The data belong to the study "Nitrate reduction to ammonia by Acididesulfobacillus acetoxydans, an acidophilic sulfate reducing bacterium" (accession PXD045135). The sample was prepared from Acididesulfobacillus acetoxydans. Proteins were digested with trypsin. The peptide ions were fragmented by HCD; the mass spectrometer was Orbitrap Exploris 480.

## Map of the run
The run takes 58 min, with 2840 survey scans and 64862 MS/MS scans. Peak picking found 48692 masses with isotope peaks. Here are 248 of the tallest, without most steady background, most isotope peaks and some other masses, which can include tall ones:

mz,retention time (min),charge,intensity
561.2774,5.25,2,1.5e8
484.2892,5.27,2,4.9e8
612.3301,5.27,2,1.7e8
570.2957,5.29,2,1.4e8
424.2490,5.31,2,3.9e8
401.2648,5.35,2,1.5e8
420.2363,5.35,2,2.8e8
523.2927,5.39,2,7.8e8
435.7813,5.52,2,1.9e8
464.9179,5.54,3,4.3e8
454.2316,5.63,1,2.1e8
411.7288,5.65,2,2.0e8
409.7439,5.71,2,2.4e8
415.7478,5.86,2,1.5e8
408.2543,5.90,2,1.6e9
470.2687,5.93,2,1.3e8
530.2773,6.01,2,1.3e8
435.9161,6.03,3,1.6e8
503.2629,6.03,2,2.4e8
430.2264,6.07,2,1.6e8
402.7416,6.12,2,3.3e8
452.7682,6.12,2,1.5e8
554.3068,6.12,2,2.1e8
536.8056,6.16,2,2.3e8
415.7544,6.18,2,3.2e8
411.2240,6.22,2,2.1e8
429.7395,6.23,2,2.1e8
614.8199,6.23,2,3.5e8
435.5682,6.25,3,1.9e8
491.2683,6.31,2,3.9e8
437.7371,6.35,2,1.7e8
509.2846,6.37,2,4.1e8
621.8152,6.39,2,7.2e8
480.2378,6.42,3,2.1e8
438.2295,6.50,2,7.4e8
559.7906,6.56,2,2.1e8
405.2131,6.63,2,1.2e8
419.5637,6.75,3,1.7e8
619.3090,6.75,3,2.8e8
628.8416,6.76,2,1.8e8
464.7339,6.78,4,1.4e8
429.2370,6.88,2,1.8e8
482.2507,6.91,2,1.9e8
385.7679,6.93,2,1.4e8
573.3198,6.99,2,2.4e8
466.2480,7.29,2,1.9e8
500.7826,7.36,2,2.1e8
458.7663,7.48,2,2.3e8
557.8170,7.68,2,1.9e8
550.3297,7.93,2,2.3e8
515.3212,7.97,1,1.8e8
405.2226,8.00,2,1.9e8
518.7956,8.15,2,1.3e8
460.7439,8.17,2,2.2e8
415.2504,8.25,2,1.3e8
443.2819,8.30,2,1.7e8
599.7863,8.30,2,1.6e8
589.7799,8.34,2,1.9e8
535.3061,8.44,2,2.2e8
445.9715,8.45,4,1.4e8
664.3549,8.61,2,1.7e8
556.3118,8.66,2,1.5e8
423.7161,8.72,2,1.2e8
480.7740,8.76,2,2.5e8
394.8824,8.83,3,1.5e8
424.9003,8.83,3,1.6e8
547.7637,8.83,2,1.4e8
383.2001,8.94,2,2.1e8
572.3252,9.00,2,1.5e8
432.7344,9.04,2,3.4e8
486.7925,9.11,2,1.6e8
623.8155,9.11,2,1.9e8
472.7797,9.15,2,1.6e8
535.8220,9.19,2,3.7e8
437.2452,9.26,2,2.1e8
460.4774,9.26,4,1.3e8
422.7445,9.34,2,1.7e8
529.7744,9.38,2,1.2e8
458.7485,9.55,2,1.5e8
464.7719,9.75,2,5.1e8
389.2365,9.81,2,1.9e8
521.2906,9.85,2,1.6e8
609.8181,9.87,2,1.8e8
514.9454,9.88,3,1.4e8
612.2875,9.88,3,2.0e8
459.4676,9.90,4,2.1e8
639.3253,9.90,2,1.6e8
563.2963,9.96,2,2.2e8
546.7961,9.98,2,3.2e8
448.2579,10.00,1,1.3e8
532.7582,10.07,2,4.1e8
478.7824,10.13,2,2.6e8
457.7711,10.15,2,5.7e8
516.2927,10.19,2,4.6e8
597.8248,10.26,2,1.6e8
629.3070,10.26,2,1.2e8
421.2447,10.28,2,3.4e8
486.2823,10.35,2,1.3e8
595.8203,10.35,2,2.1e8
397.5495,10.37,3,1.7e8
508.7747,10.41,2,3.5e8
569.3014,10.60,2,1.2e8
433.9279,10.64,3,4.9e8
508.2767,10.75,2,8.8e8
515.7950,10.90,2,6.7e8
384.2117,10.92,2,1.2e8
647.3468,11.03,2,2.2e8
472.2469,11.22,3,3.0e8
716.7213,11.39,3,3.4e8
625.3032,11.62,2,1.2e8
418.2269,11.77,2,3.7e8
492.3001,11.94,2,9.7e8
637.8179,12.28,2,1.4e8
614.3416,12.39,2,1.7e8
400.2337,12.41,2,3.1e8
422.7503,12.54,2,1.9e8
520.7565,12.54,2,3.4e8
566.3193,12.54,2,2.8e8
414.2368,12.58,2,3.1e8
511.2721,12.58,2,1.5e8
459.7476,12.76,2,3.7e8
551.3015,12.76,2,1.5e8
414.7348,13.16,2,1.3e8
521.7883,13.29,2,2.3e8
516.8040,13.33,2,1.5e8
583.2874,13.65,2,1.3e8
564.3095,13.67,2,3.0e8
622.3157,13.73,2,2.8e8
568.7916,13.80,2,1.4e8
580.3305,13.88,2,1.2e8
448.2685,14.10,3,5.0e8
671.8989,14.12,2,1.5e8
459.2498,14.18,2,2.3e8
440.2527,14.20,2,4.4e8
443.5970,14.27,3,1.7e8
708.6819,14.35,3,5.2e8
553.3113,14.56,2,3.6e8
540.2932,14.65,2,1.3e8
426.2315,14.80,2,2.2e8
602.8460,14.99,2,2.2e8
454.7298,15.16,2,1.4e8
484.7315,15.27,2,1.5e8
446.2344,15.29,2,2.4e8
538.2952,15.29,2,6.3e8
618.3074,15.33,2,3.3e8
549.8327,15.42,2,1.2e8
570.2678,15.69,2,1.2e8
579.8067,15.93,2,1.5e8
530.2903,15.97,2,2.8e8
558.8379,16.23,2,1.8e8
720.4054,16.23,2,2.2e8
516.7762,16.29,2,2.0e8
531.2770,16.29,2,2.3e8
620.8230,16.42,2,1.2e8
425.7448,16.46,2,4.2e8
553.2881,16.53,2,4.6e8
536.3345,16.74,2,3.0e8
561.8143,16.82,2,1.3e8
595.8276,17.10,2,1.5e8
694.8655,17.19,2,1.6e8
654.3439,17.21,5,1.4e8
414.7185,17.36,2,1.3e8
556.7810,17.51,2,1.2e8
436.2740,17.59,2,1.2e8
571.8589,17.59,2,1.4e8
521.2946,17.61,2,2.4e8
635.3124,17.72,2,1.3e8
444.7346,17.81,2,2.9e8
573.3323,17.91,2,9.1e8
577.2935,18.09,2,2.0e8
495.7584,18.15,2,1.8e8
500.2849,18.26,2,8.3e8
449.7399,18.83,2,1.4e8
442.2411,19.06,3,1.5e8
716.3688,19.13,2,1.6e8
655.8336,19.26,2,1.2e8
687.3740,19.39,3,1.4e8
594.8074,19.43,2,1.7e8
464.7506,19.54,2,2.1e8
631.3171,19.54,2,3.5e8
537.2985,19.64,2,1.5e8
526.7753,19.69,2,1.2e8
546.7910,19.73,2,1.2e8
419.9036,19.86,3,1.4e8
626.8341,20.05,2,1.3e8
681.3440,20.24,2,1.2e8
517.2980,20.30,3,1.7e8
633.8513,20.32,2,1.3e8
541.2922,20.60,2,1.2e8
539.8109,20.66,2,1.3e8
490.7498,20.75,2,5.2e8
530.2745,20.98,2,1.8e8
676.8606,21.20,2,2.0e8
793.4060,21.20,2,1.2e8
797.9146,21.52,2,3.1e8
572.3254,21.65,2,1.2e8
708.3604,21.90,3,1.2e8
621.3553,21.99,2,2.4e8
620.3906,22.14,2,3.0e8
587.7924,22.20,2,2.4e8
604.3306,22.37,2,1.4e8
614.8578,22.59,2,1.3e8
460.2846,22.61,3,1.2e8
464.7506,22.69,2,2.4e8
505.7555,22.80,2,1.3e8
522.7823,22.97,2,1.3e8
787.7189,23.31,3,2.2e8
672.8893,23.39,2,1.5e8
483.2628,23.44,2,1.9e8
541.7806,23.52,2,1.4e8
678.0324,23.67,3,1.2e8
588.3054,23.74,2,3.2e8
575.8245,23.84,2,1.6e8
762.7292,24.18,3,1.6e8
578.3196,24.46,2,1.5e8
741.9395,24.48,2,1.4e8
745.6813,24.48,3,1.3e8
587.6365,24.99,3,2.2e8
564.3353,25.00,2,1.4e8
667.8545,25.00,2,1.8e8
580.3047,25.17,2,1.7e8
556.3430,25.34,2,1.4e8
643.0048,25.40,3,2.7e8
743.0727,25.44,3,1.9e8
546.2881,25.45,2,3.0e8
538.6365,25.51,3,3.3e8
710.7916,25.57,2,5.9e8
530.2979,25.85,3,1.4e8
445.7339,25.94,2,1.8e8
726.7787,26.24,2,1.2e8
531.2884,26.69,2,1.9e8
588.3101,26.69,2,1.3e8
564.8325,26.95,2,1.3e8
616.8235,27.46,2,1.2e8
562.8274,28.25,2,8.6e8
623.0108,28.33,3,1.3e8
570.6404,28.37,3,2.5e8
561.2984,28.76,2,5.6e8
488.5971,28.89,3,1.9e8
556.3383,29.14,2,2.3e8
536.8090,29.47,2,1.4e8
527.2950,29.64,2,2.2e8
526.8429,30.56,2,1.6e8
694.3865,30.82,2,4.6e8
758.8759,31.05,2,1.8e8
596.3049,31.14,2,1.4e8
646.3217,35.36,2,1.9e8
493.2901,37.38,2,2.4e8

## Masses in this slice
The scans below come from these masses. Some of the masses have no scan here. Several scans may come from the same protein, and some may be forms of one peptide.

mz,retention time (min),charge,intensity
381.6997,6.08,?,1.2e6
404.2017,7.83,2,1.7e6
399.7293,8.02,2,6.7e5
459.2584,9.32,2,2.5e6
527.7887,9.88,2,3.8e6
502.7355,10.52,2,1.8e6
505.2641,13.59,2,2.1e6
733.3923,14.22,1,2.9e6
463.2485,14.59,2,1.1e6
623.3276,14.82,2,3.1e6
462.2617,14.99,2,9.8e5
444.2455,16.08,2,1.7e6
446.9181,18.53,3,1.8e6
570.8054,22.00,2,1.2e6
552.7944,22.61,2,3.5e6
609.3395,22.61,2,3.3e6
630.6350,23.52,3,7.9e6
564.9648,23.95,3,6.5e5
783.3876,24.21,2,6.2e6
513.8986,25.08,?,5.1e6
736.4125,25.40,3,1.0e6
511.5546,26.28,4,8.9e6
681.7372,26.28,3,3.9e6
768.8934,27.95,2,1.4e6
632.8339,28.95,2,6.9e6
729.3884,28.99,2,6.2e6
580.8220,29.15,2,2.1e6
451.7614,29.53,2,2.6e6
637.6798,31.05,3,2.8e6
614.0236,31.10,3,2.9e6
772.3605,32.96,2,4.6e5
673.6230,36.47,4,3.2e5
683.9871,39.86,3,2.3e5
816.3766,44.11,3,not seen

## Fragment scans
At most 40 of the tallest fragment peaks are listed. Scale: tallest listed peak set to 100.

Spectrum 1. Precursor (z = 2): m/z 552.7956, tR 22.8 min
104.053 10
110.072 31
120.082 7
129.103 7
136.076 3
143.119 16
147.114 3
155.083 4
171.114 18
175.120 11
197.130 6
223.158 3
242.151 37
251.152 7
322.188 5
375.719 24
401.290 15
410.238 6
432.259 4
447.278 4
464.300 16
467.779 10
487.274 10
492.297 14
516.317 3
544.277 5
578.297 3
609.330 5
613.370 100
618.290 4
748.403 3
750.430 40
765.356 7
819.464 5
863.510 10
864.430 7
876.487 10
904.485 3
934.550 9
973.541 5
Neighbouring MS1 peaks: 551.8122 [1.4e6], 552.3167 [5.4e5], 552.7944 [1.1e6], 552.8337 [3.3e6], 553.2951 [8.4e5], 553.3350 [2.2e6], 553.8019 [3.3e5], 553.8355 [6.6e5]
Sequence: MPGPIAEVYK
Est. probability: 0.90
Next best: none close
Peak assignments: M immonium (104.05), y(1)-H2O (129.10), Y immonium (136.08), y(1) (147.11), y(7)^2 (410.24), y(9)^2 (487.27), prec-NH3^2 (544.28), y(5) (609.33), y(7) (819.46), y(8) (876.49), y(9) (973.54)
Apparently also in the isolation window: GLALHPDLLR, 2+, precursor 552.83. Ions: b(2) (171.11), y(1) (175.12), b(3) (242.15), y(3) (401.29), b(5) (492.30), y(4) (516.32), y(5) (613.37), y(6) (750.43), y(7) (863.51), y(8) (934.55)

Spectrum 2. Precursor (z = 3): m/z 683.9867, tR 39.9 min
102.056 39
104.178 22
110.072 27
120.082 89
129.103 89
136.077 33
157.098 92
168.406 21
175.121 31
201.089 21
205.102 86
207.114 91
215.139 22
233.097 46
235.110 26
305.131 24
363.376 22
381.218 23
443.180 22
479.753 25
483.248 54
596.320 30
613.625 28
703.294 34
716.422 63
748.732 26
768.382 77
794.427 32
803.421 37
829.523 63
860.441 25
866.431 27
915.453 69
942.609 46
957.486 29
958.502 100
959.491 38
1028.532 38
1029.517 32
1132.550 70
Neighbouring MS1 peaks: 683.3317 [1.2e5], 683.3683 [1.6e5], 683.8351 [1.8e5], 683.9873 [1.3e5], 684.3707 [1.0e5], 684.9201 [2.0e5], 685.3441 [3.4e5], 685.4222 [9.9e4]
Sequence: TMSPEEFAEIFGDLGGHGR
Est. probability: 0.90
Next best: none close
Peak assignments: E immonium (102.06), H immonium (110.07), F immonium (120.08), y(1) (175.12), a(2) (205.10), b(2) (233.10), internal SPEE (443.18), y(5) (483.25), y(8) (768.38), y(9) (915.45), y(10) (1028.53)

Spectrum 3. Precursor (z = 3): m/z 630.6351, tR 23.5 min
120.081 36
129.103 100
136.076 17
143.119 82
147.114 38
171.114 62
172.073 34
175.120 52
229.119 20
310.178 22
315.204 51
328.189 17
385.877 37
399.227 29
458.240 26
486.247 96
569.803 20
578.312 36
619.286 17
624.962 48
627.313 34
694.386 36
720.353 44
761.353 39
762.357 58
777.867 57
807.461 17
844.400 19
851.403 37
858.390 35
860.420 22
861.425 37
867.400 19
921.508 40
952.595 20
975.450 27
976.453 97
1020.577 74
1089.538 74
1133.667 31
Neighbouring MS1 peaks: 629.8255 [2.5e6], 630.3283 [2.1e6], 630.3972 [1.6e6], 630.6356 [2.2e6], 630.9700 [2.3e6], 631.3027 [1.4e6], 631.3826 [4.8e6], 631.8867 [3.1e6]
Sequence: GNFDWDRWQARPGER
Est. probability: 0.90
Next best: none close
Peak assignments: F immonium (120.08), b(2) (172.07), y(1) (175.12), y(4) (458.24), y(9)-NH3^2 (569.80), y(9)^2 (578.31), prec-NH3^3 (624.96), y(10)-NH3^2 (627.31), y(11)-NH3^2 (720.35), y(12)-NH3^2 (777.87), y(13)-NH3^2 (851.40), b(14)^2 (858.39)
Apparently also in the isolation window: AVIDVMEADPAK, 2+, precursor 629.83. Ions: y(1) (147.11), b(2) (171.11), y(3) (315.20), b(4) (399.23), y(7) (761.35), y(8) (860.42), y(9) (975.45)

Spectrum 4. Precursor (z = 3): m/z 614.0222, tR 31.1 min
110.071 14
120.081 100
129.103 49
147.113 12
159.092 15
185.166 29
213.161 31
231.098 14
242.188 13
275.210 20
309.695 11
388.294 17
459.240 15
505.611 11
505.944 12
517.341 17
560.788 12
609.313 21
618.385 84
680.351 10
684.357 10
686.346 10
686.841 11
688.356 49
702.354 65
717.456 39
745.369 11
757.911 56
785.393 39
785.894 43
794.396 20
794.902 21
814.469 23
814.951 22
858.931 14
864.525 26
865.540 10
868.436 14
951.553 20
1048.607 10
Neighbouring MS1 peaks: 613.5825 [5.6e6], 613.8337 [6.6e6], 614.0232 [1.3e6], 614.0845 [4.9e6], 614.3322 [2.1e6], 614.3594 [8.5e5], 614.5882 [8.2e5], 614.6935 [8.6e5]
Sequence: IVLPELSEEEIATLRK
Est. probability: 0.90
Next best: none close
Peak assignments: y(1)-H2O (129.10), y(1) (147.11), a(2) (185.17), b(2) (213.16), y(13)^3 (505.61), y(13)^3 iso1 (505.94), y(4) (517.34), y(13)^2 (757.91)
Apparently also in the isolation window: TPKLDELEHGPWPSFVTEIKK, 4+, precursor 613.58. Ions: y(2) (275.21), y(3) (388.29), y(5) (618.39), b(6) (684.36), y(7) (864.53), y(8) (951.55), y(9) (1048.61)

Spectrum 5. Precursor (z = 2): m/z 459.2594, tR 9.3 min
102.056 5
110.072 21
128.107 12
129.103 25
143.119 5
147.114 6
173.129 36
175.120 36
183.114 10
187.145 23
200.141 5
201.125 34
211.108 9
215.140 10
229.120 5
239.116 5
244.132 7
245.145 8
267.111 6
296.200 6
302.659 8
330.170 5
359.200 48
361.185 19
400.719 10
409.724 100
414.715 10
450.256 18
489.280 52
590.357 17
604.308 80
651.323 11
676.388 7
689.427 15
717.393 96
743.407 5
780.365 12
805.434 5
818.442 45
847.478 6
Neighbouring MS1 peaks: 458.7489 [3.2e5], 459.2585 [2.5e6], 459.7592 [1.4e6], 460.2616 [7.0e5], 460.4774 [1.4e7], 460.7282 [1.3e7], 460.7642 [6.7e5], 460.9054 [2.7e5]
Sequence: VTLDKADR
Est. probability: 0.99
Next best: none close
Peak assignments: a(2) (173.13), y(1) (175.12), b(2)-H2O (183.11), internal TL-CO (187.15), internal KA (200.14), b(2) (201.13), internal TL (215.14), internal LD (229.12), internal DK (244.13), y(4)^2 (245.15), b(3)-H2O (296.20), y(5)^2 (302.66), internal TLD (330.17), y(6)^2 (359.20), y(3) (361.19), y(7)-H2O^2 (400.72), y(7)^2 (409.72), prec-H2O^2 (450.26), y(4) (489.28), y(5) (604.31), y(6) (717.39), y(7) (818.44)

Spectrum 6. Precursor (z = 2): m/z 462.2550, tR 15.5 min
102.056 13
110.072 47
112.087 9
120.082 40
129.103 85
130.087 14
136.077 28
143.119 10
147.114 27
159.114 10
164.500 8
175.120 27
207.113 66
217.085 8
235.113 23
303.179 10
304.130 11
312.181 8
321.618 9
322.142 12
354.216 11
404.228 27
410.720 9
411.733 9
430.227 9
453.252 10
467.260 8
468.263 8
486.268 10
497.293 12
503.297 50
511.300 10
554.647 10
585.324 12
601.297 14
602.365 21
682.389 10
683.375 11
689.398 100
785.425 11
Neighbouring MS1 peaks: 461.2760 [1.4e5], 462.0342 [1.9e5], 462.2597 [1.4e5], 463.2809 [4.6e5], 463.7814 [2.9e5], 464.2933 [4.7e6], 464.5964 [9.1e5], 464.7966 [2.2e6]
Sequence: SFSVVTGAR
Est. probability: 0.99
Next best: none close
Peak assignments: R-NH3 immonium (112.09), F immonium (120.08), y(1) (175.12), a(2) (207.11), y(3) (303.18), b(3)-H2O (304.13), b(3) (322.14), y(4) (404.23), prec-H2O^2 (453.25), y(5)-NH3 (486.27), y(5) (503.30), y(6) (602.37), y(7) (689.40)

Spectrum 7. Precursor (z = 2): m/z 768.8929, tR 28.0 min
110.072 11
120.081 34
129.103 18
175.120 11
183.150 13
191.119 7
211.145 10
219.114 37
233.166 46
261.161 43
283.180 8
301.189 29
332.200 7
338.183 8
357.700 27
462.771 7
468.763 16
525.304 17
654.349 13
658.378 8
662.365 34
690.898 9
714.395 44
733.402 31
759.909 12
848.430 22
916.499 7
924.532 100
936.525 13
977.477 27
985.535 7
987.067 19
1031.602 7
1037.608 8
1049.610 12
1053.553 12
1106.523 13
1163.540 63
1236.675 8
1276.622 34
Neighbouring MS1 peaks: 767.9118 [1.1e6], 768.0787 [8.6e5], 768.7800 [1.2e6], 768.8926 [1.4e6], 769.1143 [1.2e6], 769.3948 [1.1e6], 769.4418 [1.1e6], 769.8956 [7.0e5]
Sequence: FLLGEEDAPQVYR
Est. probability: 0.99
Next best: none close
Peak assignments: F immonium (120.08), y(1) (175.12), a(2) (233.17), b(2) (261.16), y(2) (338.18), y(5) (662.37), y(6) (733.40), y(7) (848.43), y(8) (977.48), y(9) (1106.52), y(10) (1163.54), y(11) (1276.62)
Apparently also in the isolation window: FALPLEKDAPGKIPLPQGVSAR, 3+, precursor 768.78. Ions: b(2) (219.11), b(3) (332.20), y(7) (714.40), y(9) (924.53), b(9) (985.54), y(10) (1037.61)

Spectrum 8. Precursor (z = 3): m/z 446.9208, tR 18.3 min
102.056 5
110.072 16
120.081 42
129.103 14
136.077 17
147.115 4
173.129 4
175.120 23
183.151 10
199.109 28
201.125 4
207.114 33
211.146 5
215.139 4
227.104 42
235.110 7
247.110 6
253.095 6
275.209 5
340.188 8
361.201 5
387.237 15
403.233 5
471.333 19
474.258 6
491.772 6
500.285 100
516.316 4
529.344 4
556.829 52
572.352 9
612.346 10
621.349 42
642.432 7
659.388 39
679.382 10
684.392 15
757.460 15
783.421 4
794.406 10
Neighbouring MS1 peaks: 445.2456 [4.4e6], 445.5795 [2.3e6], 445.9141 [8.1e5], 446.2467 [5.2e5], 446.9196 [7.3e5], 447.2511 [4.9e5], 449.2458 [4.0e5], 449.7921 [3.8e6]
Sequence: PELPEVETIRR
Est. probability: 0.99
Next best: none close
Peak assignments: E immonium (102.06), y(1) (175.12), internal LP-CO (183.15), a(2) (199.11), internal LP (211.15), internal TI (215.14), b(2) (227.10), b(3) (340.19), y(6)^2 (387.24), y(8)-NH3^2 (491.77), y(8)^2 (500.29), y(9)^2 (556.83), y(10)-H2O^2 (612.35), y(10)^2 (621.35)
Apparently also in the isolation window: VDYIEVR, 2+, precursor 447.24. Ions: y(3) (403.23), y(4) (516.32), y(5) (679.38), y(6) (794.41)

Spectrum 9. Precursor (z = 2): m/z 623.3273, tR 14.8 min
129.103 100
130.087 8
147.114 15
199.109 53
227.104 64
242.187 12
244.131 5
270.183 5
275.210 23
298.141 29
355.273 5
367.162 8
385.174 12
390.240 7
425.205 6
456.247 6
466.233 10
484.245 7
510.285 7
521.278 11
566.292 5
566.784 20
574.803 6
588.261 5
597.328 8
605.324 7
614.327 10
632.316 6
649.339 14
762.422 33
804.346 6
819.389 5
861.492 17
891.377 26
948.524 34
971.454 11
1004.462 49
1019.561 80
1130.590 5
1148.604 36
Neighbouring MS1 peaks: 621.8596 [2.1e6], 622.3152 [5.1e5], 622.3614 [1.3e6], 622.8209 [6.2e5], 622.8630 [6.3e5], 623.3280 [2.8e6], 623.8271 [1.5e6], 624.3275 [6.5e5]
Sequence: LKLSSEYYDK
Est. probability: 0.99
Next best: none close
Peak assignments: y(1)-H2O (129.10), y(1)-NH3 (130.09), y(1) (147.11), b(2) (242.19), y(2)-H2O (244.13), b(3) (355.27), y(3) (425.21), b(8)-NH3^2 (484.25), y(9)^2 (566.78), y(6) (804.35), y(7) (891.38), y(8) (1004.46)

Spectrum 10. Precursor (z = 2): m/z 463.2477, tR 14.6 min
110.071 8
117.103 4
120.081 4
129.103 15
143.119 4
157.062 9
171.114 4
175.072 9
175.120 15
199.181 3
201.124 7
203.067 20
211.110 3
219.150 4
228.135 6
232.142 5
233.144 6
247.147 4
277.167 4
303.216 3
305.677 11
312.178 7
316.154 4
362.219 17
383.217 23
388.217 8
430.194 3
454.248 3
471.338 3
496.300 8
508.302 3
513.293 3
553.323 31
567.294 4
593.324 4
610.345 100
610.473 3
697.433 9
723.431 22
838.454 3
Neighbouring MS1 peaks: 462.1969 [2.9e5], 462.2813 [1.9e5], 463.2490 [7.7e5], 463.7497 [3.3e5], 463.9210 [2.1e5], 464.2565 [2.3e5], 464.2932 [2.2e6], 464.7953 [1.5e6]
Sequence: SDLGGIAHR
Est. probability: 0.99
Next best: none close
Peak assignments: H immonium (110.07), internal LG-CO (143.12), internal LG (171.11), a(2) (175.07), y(1) (175.12), b(2) (203.07), internal LGG (228.14), y(5)^2 (277.17), y(6)^2 (305.68), y(2) (312.18), b(3) (316.15), y(7)^2 (362.22), y(3) (383.22), b(5) (430.19), prec-H2O^2 (454.25), y(4) (496.30), y(5) (553.32), y(6)-NH3 (593.32), y(6) (610.35), y(7) (723.43), y(8) (838.45)

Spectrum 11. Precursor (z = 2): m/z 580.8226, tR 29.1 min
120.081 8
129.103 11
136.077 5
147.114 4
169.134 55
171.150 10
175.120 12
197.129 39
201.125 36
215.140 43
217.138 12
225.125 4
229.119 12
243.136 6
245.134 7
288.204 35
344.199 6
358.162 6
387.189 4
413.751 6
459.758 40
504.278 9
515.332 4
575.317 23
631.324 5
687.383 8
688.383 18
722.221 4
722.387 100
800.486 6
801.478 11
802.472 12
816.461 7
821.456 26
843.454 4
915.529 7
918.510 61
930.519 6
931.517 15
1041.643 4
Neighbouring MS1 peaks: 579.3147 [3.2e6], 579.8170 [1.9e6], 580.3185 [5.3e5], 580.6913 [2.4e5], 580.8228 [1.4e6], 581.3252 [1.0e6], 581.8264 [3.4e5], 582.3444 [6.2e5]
Sequence: EIPVFATDLR
Est. probability: 0.99
Next best: none close
Peak assignments: F immonium (120.08), internal PV-CO (169.13), y(1) (175.12), internal PV (197.13), internal DL-CO (201.13), a(2) (215.14), b(2)-H2O (225.13), internal DL (229.12), b(2) (243.14), y(2) (288.20), internal PVF (344.20), y(8)^2 (459.76), y(4) (504.28), y(5) (575.32), y(6) (722.39), y(7) (821.46), y(8) (918.51)

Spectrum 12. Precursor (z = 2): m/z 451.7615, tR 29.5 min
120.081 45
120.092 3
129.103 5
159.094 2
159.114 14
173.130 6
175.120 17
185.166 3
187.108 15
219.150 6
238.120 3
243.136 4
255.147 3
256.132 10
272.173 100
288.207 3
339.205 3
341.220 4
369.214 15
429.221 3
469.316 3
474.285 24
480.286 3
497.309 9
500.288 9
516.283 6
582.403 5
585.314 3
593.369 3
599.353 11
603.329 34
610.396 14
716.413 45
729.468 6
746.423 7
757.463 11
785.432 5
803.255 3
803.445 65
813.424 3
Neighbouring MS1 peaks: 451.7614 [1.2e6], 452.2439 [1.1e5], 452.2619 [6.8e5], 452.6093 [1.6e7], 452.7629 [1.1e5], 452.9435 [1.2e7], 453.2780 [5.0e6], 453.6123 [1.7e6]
Sequence: VSLEWLR
Est. probability: 0.99
Next best: none close
Peak assignments: W immonium (159.09), a(2) (159.11), y(1) (175.12), b(2) (187.11), internal LE (243.14), y(2) (288.21), y(3) (474.29), y(4)-H2O (585.31), y(4) (603.33), y(5) (716.41), y(6)-H2O (785.43), y(6) (803.45)
Apparently also in the isolation window: KLPSALFVIDPR, 3+, precursor 452.61. Ions: y(2) (272.17), b(5) (497.31), y(4) (500.29), y(5) (599.35), b(6) (610.40), y(6) (746.42), b(7) (757.46)

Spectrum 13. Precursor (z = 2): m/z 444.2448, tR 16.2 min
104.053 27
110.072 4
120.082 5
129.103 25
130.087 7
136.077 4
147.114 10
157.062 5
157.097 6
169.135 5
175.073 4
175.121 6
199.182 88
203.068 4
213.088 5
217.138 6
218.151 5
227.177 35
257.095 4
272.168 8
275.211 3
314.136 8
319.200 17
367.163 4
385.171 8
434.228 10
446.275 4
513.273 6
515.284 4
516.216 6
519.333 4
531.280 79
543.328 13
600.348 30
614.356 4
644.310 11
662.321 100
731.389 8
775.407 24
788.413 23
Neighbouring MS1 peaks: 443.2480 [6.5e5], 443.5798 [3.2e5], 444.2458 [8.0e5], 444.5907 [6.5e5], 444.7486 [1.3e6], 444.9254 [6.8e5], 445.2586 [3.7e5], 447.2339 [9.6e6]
Sequence: VGMGPLSAR
Est. probability: 0.99
Next best: none close
Peak assignments: M immonium (104.05), a(2) (129.10), b(2) (157.10), y(1) (175.12), y(5)^2 (272.17), y(4) (446.28), y(5) (543.33), y(6) (600.35), y(7) (731.39), y(8) (788.41)

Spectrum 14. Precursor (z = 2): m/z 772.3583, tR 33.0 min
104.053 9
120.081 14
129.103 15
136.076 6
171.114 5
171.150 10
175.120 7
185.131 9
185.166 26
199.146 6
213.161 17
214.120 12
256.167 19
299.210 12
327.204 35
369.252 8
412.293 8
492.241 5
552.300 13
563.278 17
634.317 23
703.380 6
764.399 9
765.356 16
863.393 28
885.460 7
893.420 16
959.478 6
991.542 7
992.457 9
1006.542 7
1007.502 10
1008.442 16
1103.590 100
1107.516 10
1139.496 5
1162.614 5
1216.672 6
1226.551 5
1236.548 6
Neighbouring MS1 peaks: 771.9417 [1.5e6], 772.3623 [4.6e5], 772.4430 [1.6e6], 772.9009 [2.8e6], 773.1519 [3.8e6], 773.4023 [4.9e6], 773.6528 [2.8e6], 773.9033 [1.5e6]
Sequence: LGFSFEPEGEEFR
Est. probability: 0.90
Next best: none close
Peak assignments: F immonium (120.08), b(2) (171.11), y(1) (175.12), y(7) (863.39), y(9) (1139.50), y(10) (1226.55)
Apparently also in the isolation window: IVVAYDKTGKPITTHDLEVDGAMAAWMR, 4+, precursor 772.90. Ions: b(2) (213.16), y(3) (492.24), y(4) (563.28), y(5) (634.32), y(6) (765.36), y(8) (893.42), y(9) (1008.44), y(10) (1107.52), y(11) (1236.55)

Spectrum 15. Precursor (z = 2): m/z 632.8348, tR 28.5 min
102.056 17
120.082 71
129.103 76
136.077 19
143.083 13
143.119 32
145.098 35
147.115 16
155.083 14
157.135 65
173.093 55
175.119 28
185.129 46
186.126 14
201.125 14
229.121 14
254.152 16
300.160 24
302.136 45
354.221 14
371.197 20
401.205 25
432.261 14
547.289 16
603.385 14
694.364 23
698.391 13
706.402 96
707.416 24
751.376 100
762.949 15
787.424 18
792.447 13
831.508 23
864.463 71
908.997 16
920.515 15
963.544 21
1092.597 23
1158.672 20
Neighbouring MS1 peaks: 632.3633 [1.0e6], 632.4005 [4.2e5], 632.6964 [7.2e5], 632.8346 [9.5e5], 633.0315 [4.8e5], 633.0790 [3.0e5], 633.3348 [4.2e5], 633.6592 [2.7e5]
Sequence: TAEVLGFDVSAR
Est. probability: 0.99
Next best: none close
Peak assignments: E immonium (102.06), F immonium (120.08), a(2) (145.10), b(2)-H2O (155.08), b(2) (173.09), y(1) (175.12), internal EV-CO (201.13), internal EV (229.12), b(3) (302.14), b(4) (401.21), y(4) (432.26), y(5) (547.29), y(6) (694.36), y(7) (751.38), y(8) (864.46), y(9) (963.54)

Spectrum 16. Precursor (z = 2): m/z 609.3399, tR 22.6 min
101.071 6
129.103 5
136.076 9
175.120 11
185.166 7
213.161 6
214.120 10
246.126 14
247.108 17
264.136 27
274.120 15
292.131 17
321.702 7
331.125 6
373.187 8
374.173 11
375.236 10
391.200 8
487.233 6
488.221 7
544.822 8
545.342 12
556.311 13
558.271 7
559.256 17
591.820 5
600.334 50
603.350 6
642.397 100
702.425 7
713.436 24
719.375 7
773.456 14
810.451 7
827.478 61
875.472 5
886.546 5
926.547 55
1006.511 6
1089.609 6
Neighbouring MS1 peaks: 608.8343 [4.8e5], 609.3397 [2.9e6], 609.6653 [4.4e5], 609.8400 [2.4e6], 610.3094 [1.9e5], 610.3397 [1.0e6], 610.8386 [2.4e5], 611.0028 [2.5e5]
Sequence: QYVNAPGLSLR
Est. probability: 0.99
Next best: none close
Peak assignments: a(1) (101.07), Y immonium (136.08), y(1) (175.12), internal VN (214.12), a(2) (264.14), b(2)-H2O (274.12), b(2) (292.13), y(6)^2 (321.70), b(3)-H2O (373.19), b(3)-NH3 (374.17), y(3) (375.24), b(3) (391.20), b(4)-H2O (487.23), b(4)-NH3 (488.22), y(5) (545.34), b(5)-H2O (558.27), b(5)-NH3 (559.26), prec-H2O^2 (600.33), y(6) (642.40), y(7) (713.44), y(8)-NH3 (810.45), y(8) (827.48), y(9) (926.55), y(10) (1089.61)
Apparently also in the isolation window: VIMGVYPPSAGK, 2+, precursor 609.84. Ions: b(2) (213.16), y(6) (556.31), y(7) (719.38), y(9) (875.47), y(10) (1006.51)

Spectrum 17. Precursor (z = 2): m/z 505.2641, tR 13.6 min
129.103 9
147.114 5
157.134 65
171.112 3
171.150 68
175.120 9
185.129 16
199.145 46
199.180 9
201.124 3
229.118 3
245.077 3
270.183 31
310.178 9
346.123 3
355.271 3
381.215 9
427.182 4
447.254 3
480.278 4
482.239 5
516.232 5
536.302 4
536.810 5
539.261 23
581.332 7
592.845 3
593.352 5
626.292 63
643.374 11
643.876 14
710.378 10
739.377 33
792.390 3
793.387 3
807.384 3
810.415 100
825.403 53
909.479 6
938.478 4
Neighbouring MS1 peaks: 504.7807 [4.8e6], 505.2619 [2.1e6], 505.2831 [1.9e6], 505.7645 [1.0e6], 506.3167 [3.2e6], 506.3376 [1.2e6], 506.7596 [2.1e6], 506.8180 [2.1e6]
Sequence: ALDETVAYK
Est. probability: 0.99
Next best: none close
Peak assignments: y(1)-H2O (129.10), y(1) (147.11), a(2) (157.13), b(2) (185.13), y(2) (310.18), internal DET (346.12), y(3) (381.22), y(5) (581.33), y(6) (710.38), y(7) (825.40)
Apparently also in the isolation window: VVALSGGYSR, 2+, precursor 504.78. Ions: y(1) (175.12), b(2) (199.15), b(3) (270.18), y(4) (482.24), y(5) (539.26), y(6) (626.29), y(7) (739.38), y(8) (810.42), y(9) (909.48)

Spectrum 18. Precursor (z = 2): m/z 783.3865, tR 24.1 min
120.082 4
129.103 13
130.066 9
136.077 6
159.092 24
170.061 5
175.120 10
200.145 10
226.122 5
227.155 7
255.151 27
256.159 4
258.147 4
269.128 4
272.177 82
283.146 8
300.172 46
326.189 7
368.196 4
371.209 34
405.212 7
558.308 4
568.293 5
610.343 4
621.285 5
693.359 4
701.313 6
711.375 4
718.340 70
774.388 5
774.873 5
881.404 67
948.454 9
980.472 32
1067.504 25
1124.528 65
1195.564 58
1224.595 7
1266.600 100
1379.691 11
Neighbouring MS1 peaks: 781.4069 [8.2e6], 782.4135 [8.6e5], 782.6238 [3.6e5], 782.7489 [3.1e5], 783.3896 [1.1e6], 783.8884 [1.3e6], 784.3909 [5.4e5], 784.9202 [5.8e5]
Sequence: WLAAGSVYPSETER
Est. probability: 0.99
Next best: none close
Peak assignments: Y immonium (136.08), W immonium (159.09), y(1) (175.12), a(2) (272.18), b(2) (300.17), b(3) (371.21), y(3) (405.21), b(6)-H2O (568.29), y(5) (621.29), y(6)-NH3 (701.31), y(6) (718.34), prec-H2O^2 (774.39), prec-NH3^2 (774.87), y(7) (881.40), y(8) (980.47), y(9) (1067.50), y(10) (1124.53), y(11) (1195.56), y(12) (1266.60), y(13) (1379.69)

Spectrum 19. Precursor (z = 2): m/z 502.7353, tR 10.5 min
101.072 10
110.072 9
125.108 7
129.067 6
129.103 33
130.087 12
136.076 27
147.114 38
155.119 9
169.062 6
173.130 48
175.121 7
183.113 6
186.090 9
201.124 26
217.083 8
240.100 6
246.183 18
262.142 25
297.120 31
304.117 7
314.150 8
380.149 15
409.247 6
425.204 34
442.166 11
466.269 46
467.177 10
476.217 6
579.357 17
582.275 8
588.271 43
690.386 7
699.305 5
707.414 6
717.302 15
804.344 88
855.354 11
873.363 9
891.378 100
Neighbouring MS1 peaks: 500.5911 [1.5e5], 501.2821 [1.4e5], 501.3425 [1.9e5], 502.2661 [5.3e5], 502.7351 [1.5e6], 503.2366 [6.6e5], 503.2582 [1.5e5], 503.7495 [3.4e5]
Relative to scan 9, this peptide measures about 241.18 Da lighter. Shared peaks include scan 9's y(1), y(3), y(6) and y(7).
Sequence: LSSEYYDK
Est. probability: 0.99
Next best: none close
Peak assignments: y(1)-H2O (129.10), y(1)-NH3 (130.09), Y immonium (136.08), y(1) (147.11), a(2) (173.13), b(2)-H2O (183.11), b(2) (201.12), internal SE (217.08), y(2) (262.14), internal SSE (304.12), internal SEY (380.15), y(3) (425.20), internal YYD (442.17), internal SSEY (467.18), y(4) (588.27), y(5)-H2O (699.31), y(6) (804.34), y(7)-H2O (873.36), y(7) (891.38)

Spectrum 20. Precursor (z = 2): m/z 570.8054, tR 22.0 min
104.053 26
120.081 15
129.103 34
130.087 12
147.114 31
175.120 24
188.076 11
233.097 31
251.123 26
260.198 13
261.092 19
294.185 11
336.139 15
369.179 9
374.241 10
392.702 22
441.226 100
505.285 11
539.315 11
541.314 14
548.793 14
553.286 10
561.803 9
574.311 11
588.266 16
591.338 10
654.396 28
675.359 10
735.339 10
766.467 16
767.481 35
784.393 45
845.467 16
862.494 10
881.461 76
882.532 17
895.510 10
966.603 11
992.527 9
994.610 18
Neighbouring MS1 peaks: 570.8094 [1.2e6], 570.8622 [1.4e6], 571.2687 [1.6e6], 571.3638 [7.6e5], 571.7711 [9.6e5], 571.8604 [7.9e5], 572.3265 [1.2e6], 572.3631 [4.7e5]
Sequence: MFGLTPYRR
Est. probability: 0.99
Next best: none close
Peak assignments: M immonium (104.05), F immonium (120.08), y(1) (175.12), a(2) (251.12), b(3) (336.14), y(8)^2 (505.29), prec-H2O^2 (561.80), y(4)-NH3 (574.31), y(4) (591.34), y(5)-NH3 (675.36), y(7)-NH3 (845.47), y(7) (862.49)

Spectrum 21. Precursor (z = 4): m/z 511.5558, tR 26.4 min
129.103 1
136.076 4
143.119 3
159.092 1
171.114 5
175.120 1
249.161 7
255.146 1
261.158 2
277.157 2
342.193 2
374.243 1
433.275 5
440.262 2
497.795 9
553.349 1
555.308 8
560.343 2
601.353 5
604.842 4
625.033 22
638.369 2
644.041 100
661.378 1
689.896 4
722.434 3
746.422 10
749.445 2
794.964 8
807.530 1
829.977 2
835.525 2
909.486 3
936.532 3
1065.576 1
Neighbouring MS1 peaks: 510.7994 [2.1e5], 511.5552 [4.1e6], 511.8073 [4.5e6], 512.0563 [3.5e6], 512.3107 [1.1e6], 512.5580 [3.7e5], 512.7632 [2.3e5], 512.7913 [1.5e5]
Sequence: LGAGRPLGLVDEVGRLPAPR
Est. probability: 0.99
Next best: none close
Peak assignments: a(2) (143.12), b(2) (171.11), y(1) (175.12), y(2)-NH3 (255.15), internal GAGR (342.19), y(8)^2 (433.28), y(4) (440.26), y(9)^2 (497.80), y(5) (553.35), y(10)^2 (555.31), y(17)^3 (601.35), y(11)^2 (604.84), y(18)^3 (625.03), y(19)^3 (644.04), y(12)^2 (661.38), y(13)^2 (689.90), b(8) (722.43), y(7)-NH3 (749.45), y(15)^2 (794.96), b(9) (835.53)
Apparently also in the isolation window: IYWSVINK, 2+, precursor 511.79. Ions: y(2) (261.16), b(2) (277.16), y(3) (374.24), y(5) (560.34), y(6) (746.42), y(7) (909.49)

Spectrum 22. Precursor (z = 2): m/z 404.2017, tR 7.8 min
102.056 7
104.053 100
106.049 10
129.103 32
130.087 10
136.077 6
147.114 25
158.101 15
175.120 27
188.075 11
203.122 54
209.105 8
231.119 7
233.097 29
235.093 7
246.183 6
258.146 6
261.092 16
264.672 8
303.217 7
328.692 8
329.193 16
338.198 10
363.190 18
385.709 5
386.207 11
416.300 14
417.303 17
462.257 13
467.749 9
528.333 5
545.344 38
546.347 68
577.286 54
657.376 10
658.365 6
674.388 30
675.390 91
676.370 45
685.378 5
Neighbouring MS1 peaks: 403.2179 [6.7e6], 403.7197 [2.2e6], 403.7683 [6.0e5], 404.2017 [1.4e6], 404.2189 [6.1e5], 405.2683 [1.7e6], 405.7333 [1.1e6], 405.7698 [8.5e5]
Sequence: MVDVSEK
Est. probability: 0.98
Next best: none close
Peak assignments: E immonium (102.06), M immonium (104.05), y(1)-H2O (129.10), y(1)-NH3 (130.09), y(1) (147.11), a(2) (203.12), b(2) (231.12), y(2)-H2O (258.15), y(3) (363.19), y(4) (462.26), y(5) (577.29)

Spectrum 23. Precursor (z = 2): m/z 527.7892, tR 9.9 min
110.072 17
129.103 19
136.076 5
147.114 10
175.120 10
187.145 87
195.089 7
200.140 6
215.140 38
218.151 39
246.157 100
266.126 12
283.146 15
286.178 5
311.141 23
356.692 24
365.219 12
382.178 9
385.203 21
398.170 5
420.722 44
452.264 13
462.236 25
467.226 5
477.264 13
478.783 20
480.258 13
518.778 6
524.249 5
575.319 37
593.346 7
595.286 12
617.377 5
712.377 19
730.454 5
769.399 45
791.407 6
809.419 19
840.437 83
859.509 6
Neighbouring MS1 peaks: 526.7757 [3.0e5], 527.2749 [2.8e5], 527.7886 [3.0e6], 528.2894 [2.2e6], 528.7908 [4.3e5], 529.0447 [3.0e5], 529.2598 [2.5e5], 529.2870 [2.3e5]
Sequence: TLAGHLTDAR
Est. probability: 0.99
Next best: none close
Peak assignments: H immonium (110.07), y(1) (175.12), a(2) (187.15), internal GH (195.09), b(2) (215.14), y(2) (246.16), internal AGH (266.13), b(3) (286.18), y(6)^2 (356.69), y(7)^2 (385.20), y(8)^2 (420.72), a(5) (452.26), y(4) (462.24), internal HLTD (467.23), y(9)^2 (477.26), b(5) (480.26), prec-H2O^2 (518.78), y(5) (575.32), b(6) (593.35), y(6) (712.38), y(7) (769.40), b(8)-H2O (791.41), b(8) (809.42), y(8) (840.44)

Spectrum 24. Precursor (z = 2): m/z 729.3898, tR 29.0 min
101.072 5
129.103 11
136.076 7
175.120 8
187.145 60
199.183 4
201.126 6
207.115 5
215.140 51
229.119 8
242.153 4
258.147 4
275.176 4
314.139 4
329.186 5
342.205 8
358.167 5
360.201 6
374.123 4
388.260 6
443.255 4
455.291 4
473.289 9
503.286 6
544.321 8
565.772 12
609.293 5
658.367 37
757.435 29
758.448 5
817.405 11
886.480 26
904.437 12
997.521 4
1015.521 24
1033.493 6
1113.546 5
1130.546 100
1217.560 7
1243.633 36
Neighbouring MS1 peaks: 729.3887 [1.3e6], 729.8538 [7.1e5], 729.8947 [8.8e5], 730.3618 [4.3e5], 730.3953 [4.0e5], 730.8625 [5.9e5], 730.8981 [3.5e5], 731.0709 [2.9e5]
Sequence: TLIDEEVNALNAR
Est. probability: 0.99
Next best: none close
Peak assignments: y(1) (175.12), a(2) (187.15), internal ID-CO (201.13), b(2) (215.14), internal ID (229.12), internal LID (342.21), y(3) (360.20), internal DEE (374.12), b(4) (443.26), y(4) (473.29), y(5) (544.32), y(10)^2 (565.77), y(6) (658.37), y(7) (757.44), y(8) (886.48), y(9)-H2O (997.52), y(9) (1015.52), y(10) (1130.55), y(11) (1243.63)

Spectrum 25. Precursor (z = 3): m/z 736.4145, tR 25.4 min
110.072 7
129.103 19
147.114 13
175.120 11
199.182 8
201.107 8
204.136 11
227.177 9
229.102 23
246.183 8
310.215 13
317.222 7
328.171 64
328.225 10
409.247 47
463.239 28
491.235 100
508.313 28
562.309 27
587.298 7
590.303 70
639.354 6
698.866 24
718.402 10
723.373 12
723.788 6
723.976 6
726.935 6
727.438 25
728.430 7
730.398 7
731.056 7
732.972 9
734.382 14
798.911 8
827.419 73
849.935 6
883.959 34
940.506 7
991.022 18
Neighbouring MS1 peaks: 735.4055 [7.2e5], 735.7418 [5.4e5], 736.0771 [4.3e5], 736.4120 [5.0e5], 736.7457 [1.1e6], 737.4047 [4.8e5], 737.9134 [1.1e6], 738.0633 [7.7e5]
Sequence: ILTLLGEAPPEEGLADREKR
Est. probability: 0.90
Next best: none close
Peak assignments: y(1) (175.12), a(2) (199.18), b(2) (227.18), b(3)-H2O (310.22), b(3) (328.23), y(12)^2 (698.87), prec-H2O^3 (730.40), y(13)^2 (734.38), y(14)^2 (798.91), y(15)^2 (827.42), y(16)^2 (883.96), y(17)^2 (940.51), y(18)^2 (991.02)

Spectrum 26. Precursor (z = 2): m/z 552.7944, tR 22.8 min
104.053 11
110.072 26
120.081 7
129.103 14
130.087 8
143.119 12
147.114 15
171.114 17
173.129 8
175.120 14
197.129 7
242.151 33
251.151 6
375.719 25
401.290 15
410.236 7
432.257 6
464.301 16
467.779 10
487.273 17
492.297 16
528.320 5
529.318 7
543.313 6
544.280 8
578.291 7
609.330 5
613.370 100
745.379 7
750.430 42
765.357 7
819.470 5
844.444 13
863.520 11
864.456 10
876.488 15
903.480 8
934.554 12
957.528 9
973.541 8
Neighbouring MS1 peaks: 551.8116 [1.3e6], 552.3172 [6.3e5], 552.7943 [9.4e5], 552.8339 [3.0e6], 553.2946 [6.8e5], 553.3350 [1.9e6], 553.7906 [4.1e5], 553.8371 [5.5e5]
Same precursor as scan 1 and at about the same time. Recurring here: that scan's y(1), y(5), y(7), y(7)^2, y(8), y(9) and y(9)^2.
Sequence: MPGPIAEVYK
Est. probability: 0.99
Next best: none close
Peak assignments: M immonium (104.05), y(1)-H2O (129.10), y(1)-NH3 (130.09), y(1) (147.11), y(7)^2 (410.24), y(9)^2 (487.27), prec-NH3^2 (544.28), y(5) (609.33), y(7) (819.47), y(8) (876.49), y(9) (973.54)
Apparently also in the isolation window: GLALHPDLLR, 2+, precursor 552.83. Ions: b(2) (171.11), y(1) (175.12), b(3) (242.15), y(3) (401.29), b(5) (492.30), y(5) (613.37), y(6) (750.43), y(7) (863.52), y(8) (934.55)

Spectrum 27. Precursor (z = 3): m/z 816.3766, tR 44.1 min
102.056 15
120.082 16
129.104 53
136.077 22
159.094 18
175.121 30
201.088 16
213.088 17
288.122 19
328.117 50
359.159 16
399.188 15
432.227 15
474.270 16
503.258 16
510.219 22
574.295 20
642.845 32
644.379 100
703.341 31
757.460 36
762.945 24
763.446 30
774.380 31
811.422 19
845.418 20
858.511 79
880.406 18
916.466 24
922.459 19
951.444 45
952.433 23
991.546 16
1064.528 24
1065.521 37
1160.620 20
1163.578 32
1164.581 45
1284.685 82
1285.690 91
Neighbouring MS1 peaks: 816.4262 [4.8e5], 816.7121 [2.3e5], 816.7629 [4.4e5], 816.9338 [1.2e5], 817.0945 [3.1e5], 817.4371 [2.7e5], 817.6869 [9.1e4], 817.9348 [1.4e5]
Sequence: SEAAAAGEWVTEAEEAAAEAAGAER
Est. probability: 0.90
Next best: none close
Peak assignments: E immonium (102.06), W immonium (159.09), y(1) (175.12), b(3) (288.12), b(4) (359.16), y(4) (432.23), y(5) (503.26), y(6) (574.30), y(7) (703.34), y(8) (774.38), y(9) (845.42), y(10) (916.47)
Apparently also in the isolation window: AKEYMEAGALVPDDVTIGIVAER, 3+, precursor 816.43. Ions: y(4) (474.27), y(6) (644.38), y(7) (757.46), y(8) (858.51), b(11) (1163.58), y(12) (1284.69)

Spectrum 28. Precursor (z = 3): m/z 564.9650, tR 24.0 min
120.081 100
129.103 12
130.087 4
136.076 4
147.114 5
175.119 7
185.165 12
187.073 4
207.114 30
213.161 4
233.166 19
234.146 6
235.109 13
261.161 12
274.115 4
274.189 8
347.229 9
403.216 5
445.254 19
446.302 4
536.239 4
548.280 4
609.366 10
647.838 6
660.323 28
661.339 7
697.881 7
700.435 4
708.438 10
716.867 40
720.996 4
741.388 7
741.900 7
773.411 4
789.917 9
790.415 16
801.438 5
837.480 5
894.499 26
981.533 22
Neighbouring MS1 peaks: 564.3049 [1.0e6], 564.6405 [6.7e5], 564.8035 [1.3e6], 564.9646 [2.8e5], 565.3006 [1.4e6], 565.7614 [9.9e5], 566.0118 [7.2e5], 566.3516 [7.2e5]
Sequence: FLLGEEDAPQVYRR
Est. probability: 0.90
Next best: none close
Peak assignments: F immonium (120.08), Y immonium (136.08), y(1) (175.12), internal GE (187.07), a(2) (233.17), b(2) (261.16), y(7)^2 (445.25), y(11)^2 (660.32), y(12)^2 (716.87), y(13)^2 (773.41), y(6)-NH3 (801.44)
Apparently also in the isolation window: FSGEVYVLSK, 2+, precursor 564.80. Ions: y(1) (147.11), y(2) (234.15), b(2) (235.11), y(3) (347.23), y(4) (446.30), y(5) (609.37), y(6) (708.44), y(7) (837.48), y(8) (894.50), y(9) (981.53)

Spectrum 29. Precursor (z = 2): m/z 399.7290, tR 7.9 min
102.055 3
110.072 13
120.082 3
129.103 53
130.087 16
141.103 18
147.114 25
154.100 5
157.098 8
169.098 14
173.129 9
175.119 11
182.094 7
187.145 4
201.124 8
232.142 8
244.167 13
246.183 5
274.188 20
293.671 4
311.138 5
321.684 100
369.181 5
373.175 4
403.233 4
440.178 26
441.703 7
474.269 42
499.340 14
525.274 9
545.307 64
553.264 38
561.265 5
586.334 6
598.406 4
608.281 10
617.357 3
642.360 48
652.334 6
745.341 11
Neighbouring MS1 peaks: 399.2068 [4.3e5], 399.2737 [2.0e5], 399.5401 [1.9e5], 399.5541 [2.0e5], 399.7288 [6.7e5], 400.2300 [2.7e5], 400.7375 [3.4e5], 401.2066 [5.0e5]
Sequence: GVPAAEVR
Est. probability: 0.99
Next best: none close
Peak assignments: E immonium (102.06), a(2) (129.10), internal PA-CO (141.10), b(2) (157.10), internal PA (169.10), y(1) (175.12), y(2) (274.19), y(6)^2 (321.68), internal PAAE (369.18), y(3) (403.23), y(4) (474.27), b(6) (525.27), y(5) (545.31), y(6) (642.36)

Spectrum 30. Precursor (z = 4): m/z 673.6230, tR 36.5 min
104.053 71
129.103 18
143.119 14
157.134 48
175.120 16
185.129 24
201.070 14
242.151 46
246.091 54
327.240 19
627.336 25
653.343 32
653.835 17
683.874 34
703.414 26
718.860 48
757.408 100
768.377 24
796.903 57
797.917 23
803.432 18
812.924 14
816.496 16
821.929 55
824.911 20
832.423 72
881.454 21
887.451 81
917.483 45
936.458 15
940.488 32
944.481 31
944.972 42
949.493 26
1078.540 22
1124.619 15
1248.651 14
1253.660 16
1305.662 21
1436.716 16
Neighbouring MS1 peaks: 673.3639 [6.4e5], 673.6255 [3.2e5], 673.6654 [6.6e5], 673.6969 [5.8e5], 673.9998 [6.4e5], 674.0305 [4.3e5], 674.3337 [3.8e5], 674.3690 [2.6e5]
Sequence: GLAALGPEPLEQEFTPDVLRNRLR
Est. probability: 0.60
Next best: none of these - 0.40
Peak assignments: a(2) (143.12), y(1) (175.12), b(3) (242.15), b(13) (1305.66)

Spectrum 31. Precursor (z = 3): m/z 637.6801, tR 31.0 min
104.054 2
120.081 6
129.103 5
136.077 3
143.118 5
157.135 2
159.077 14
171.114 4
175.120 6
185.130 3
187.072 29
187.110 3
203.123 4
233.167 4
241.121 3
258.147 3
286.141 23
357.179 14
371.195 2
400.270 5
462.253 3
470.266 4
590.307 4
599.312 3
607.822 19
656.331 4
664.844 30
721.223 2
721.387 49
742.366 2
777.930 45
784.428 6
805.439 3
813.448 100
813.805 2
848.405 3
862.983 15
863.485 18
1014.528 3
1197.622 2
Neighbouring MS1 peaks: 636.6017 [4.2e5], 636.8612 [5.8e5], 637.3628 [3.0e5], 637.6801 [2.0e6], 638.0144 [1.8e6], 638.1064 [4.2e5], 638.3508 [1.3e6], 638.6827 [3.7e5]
Sequence: DAVALLNPLREEQGVMR
Est. probability: 0.99
Next best: none close
Peak assignments: M immonium (104.05), internal AV-CO (143.12), internal AL-CO (157.14), a(2) (159.08), internal AV (171.11), y(1) (175.12), internal AL (185.13), b(2) (187.07), a(3) (258.15), b(3) (286.14), b(4) (357.18), y(4) (462.25), b(5) (470.27), y(5) (590.31), y(10)-NH3^2 (599.31), y(10)^2 (607.82), y(11)-NH3^2 (656.33), y(11)^2 (664.84), y(12)^2 (721.39), y(13)^2 (777.93), y(14)^2 (813.45), y(7) (848.41), y(15)^2 (862.98), y(15)^2 iso1 (863.49), y(10)-NH3 (1197.62)

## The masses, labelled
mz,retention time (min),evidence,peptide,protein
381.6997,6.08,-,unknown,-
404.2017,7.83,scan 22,MVDVSEK,moaC
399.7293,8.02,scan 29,GVPAAEVR,pheT
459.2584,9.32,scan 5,VTLDKADR,pheT
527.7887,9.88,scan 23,TLAGHLTDAR,mutM
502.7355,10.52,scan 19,LSSEYYDK,Probable membrane transporter protein (A0A8S0Y4G5)
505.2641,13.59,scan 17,ALDETVAYK,Probable membrane transporter protein (A0A8S0Y4G5)
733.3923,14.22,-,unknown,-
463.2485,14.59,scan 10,SDLGGIAHR,6-phosphogluconate dehydrogenase C-terminal domain-like (A0A8S0W1U4)
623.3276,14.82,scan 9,LKLSSEYYDK,Probable membrane transporter protein (A0A8S0Y4G5)
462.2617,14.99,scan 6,SFSVVTGAR,pheT
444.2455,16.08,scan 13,VGMGPLSAR,Amylopullulanase (A0A8S0X6R7)
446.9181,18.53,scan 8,PELPEVETIRR,mutM
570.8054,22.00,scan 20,MFGLTPYRR,Heat shock hsp20 proteins family profile (A0A8S0WZT9)
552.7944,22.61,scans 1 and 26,MPGPIAEVYK,6-phosphogluconate dehydrogenase C-terminal domain-like (A0A8S0W1U4)
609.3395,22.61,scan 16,QYVNAPGLSLR,6-phosphogluconate dehydrogenase C-terminal domain-like (A0A8S0W1U4)
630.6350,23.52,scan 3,GNFDWDRWQARPGER,Curved DNA-binding protein (A0A8S0WZ70)
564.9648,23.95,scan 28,FLLGEEDAPQVYRR,Amylopullulanase (A0A8S0X6R7)
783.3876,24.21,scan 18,WLAAGSVYPSETER,6-phosphogluconate dehydrogenase C-terminal domain-like (A0A8S0W1U4)
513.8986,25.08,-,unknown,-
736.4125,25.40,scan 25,ILTLLGEAPPEEGLADREKR,Amylopullulanase (A0A8S0X6R7)
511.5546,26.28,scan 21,LGAGRPLGLVDEVGRLPAPR,pheT
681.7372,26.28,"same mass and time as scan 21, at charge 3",LGAGRPLGLVDEVGRLPAPR,pheT
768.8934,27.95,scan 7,FLLGEEDAPQVYR,Amylopullulanase (A0A8S0X6R7)
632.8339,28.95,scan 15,TAEVLGFDVSAR,pheT
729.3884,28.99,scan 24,TLIDEEVNALNAR,pheT
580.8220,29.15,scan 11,EIPVFATDLR,NAD dependent epimerase/dehydratase family (A0A8S0W423)
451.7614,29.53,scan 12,VSLEWLR,pheT
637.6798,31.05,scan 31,DAVALLNPLREEQGVMR,pheT
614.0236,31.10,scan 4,IVLPELSEEEIATLRK,Curved DNA-binding protein (A0A8S0WZ70)
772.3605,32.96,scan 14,LGFSFEPEGEEFR,pheT
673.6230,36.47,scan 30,GLAALGPEPLEQEFTPDVLRNRLR (uncertain),"mutM, if the peptide is right"
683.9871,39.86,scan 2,TMSPEEFAEIFGDLGGHGR,Curved DNA-binding protein (A0A8S0WZ70)
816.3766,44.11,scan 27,SEAAAAGEWVTEAEEAAAEAAGAER,Amylopullulanase (A0A8S0X6R7)

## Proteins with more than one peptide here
- Scans 1, 10, 16, 18 and 26: 4 peptides of 6-phosphogluconate dehydrogenase C-terminal domain-like (DEACI_0552, A0A8S0W1U4). These scans cover residues 42-52, 149-157, 241-250 and 264-277 of its 285 residues.
- Scans 2, 3 and 4: 3 peptides of Curved DNA-binding protein (DEACI_2490, A0A8S0WZ70). These scans cover residues 83-97, 102-120 and 306-321 of its 327 residues.
- Scans 5, 6, 12, 14, 15, 21, 24, 29 and 31: 9 peptides of Phenylalanine--tRNA ligase beta subunit (pheT, A0A8S0WEA0). These scans cover residues 3-9, 73-81, 296-303, 391-410, 419-430, 439-451, 535-551, 725-732 and 776-788 of its 804 residues.
- Scans 7, 13, 25, 27 and 28: 5 peptides of Amylopullulanase (DEACI_0811, A0A8S0X6R7). These scans cover residues 64-88, 570-583, 611-630 and 780-788 of its 809 residues.
- Scans 8 and 23: 2 peptides of Formamidopyrimidine-DNA glycosylase (mutM, A0A8S0VXS2). These scans cover residues 2-22 of its 273 residues. Scan 30 may belong here too.
- Scans 9, 17 and 19: 3 peptides of Probable membrane transporter protein (DEACI_0227, A0A8S0Y4G5). These scans cover residues 137-155 of its 277 residues.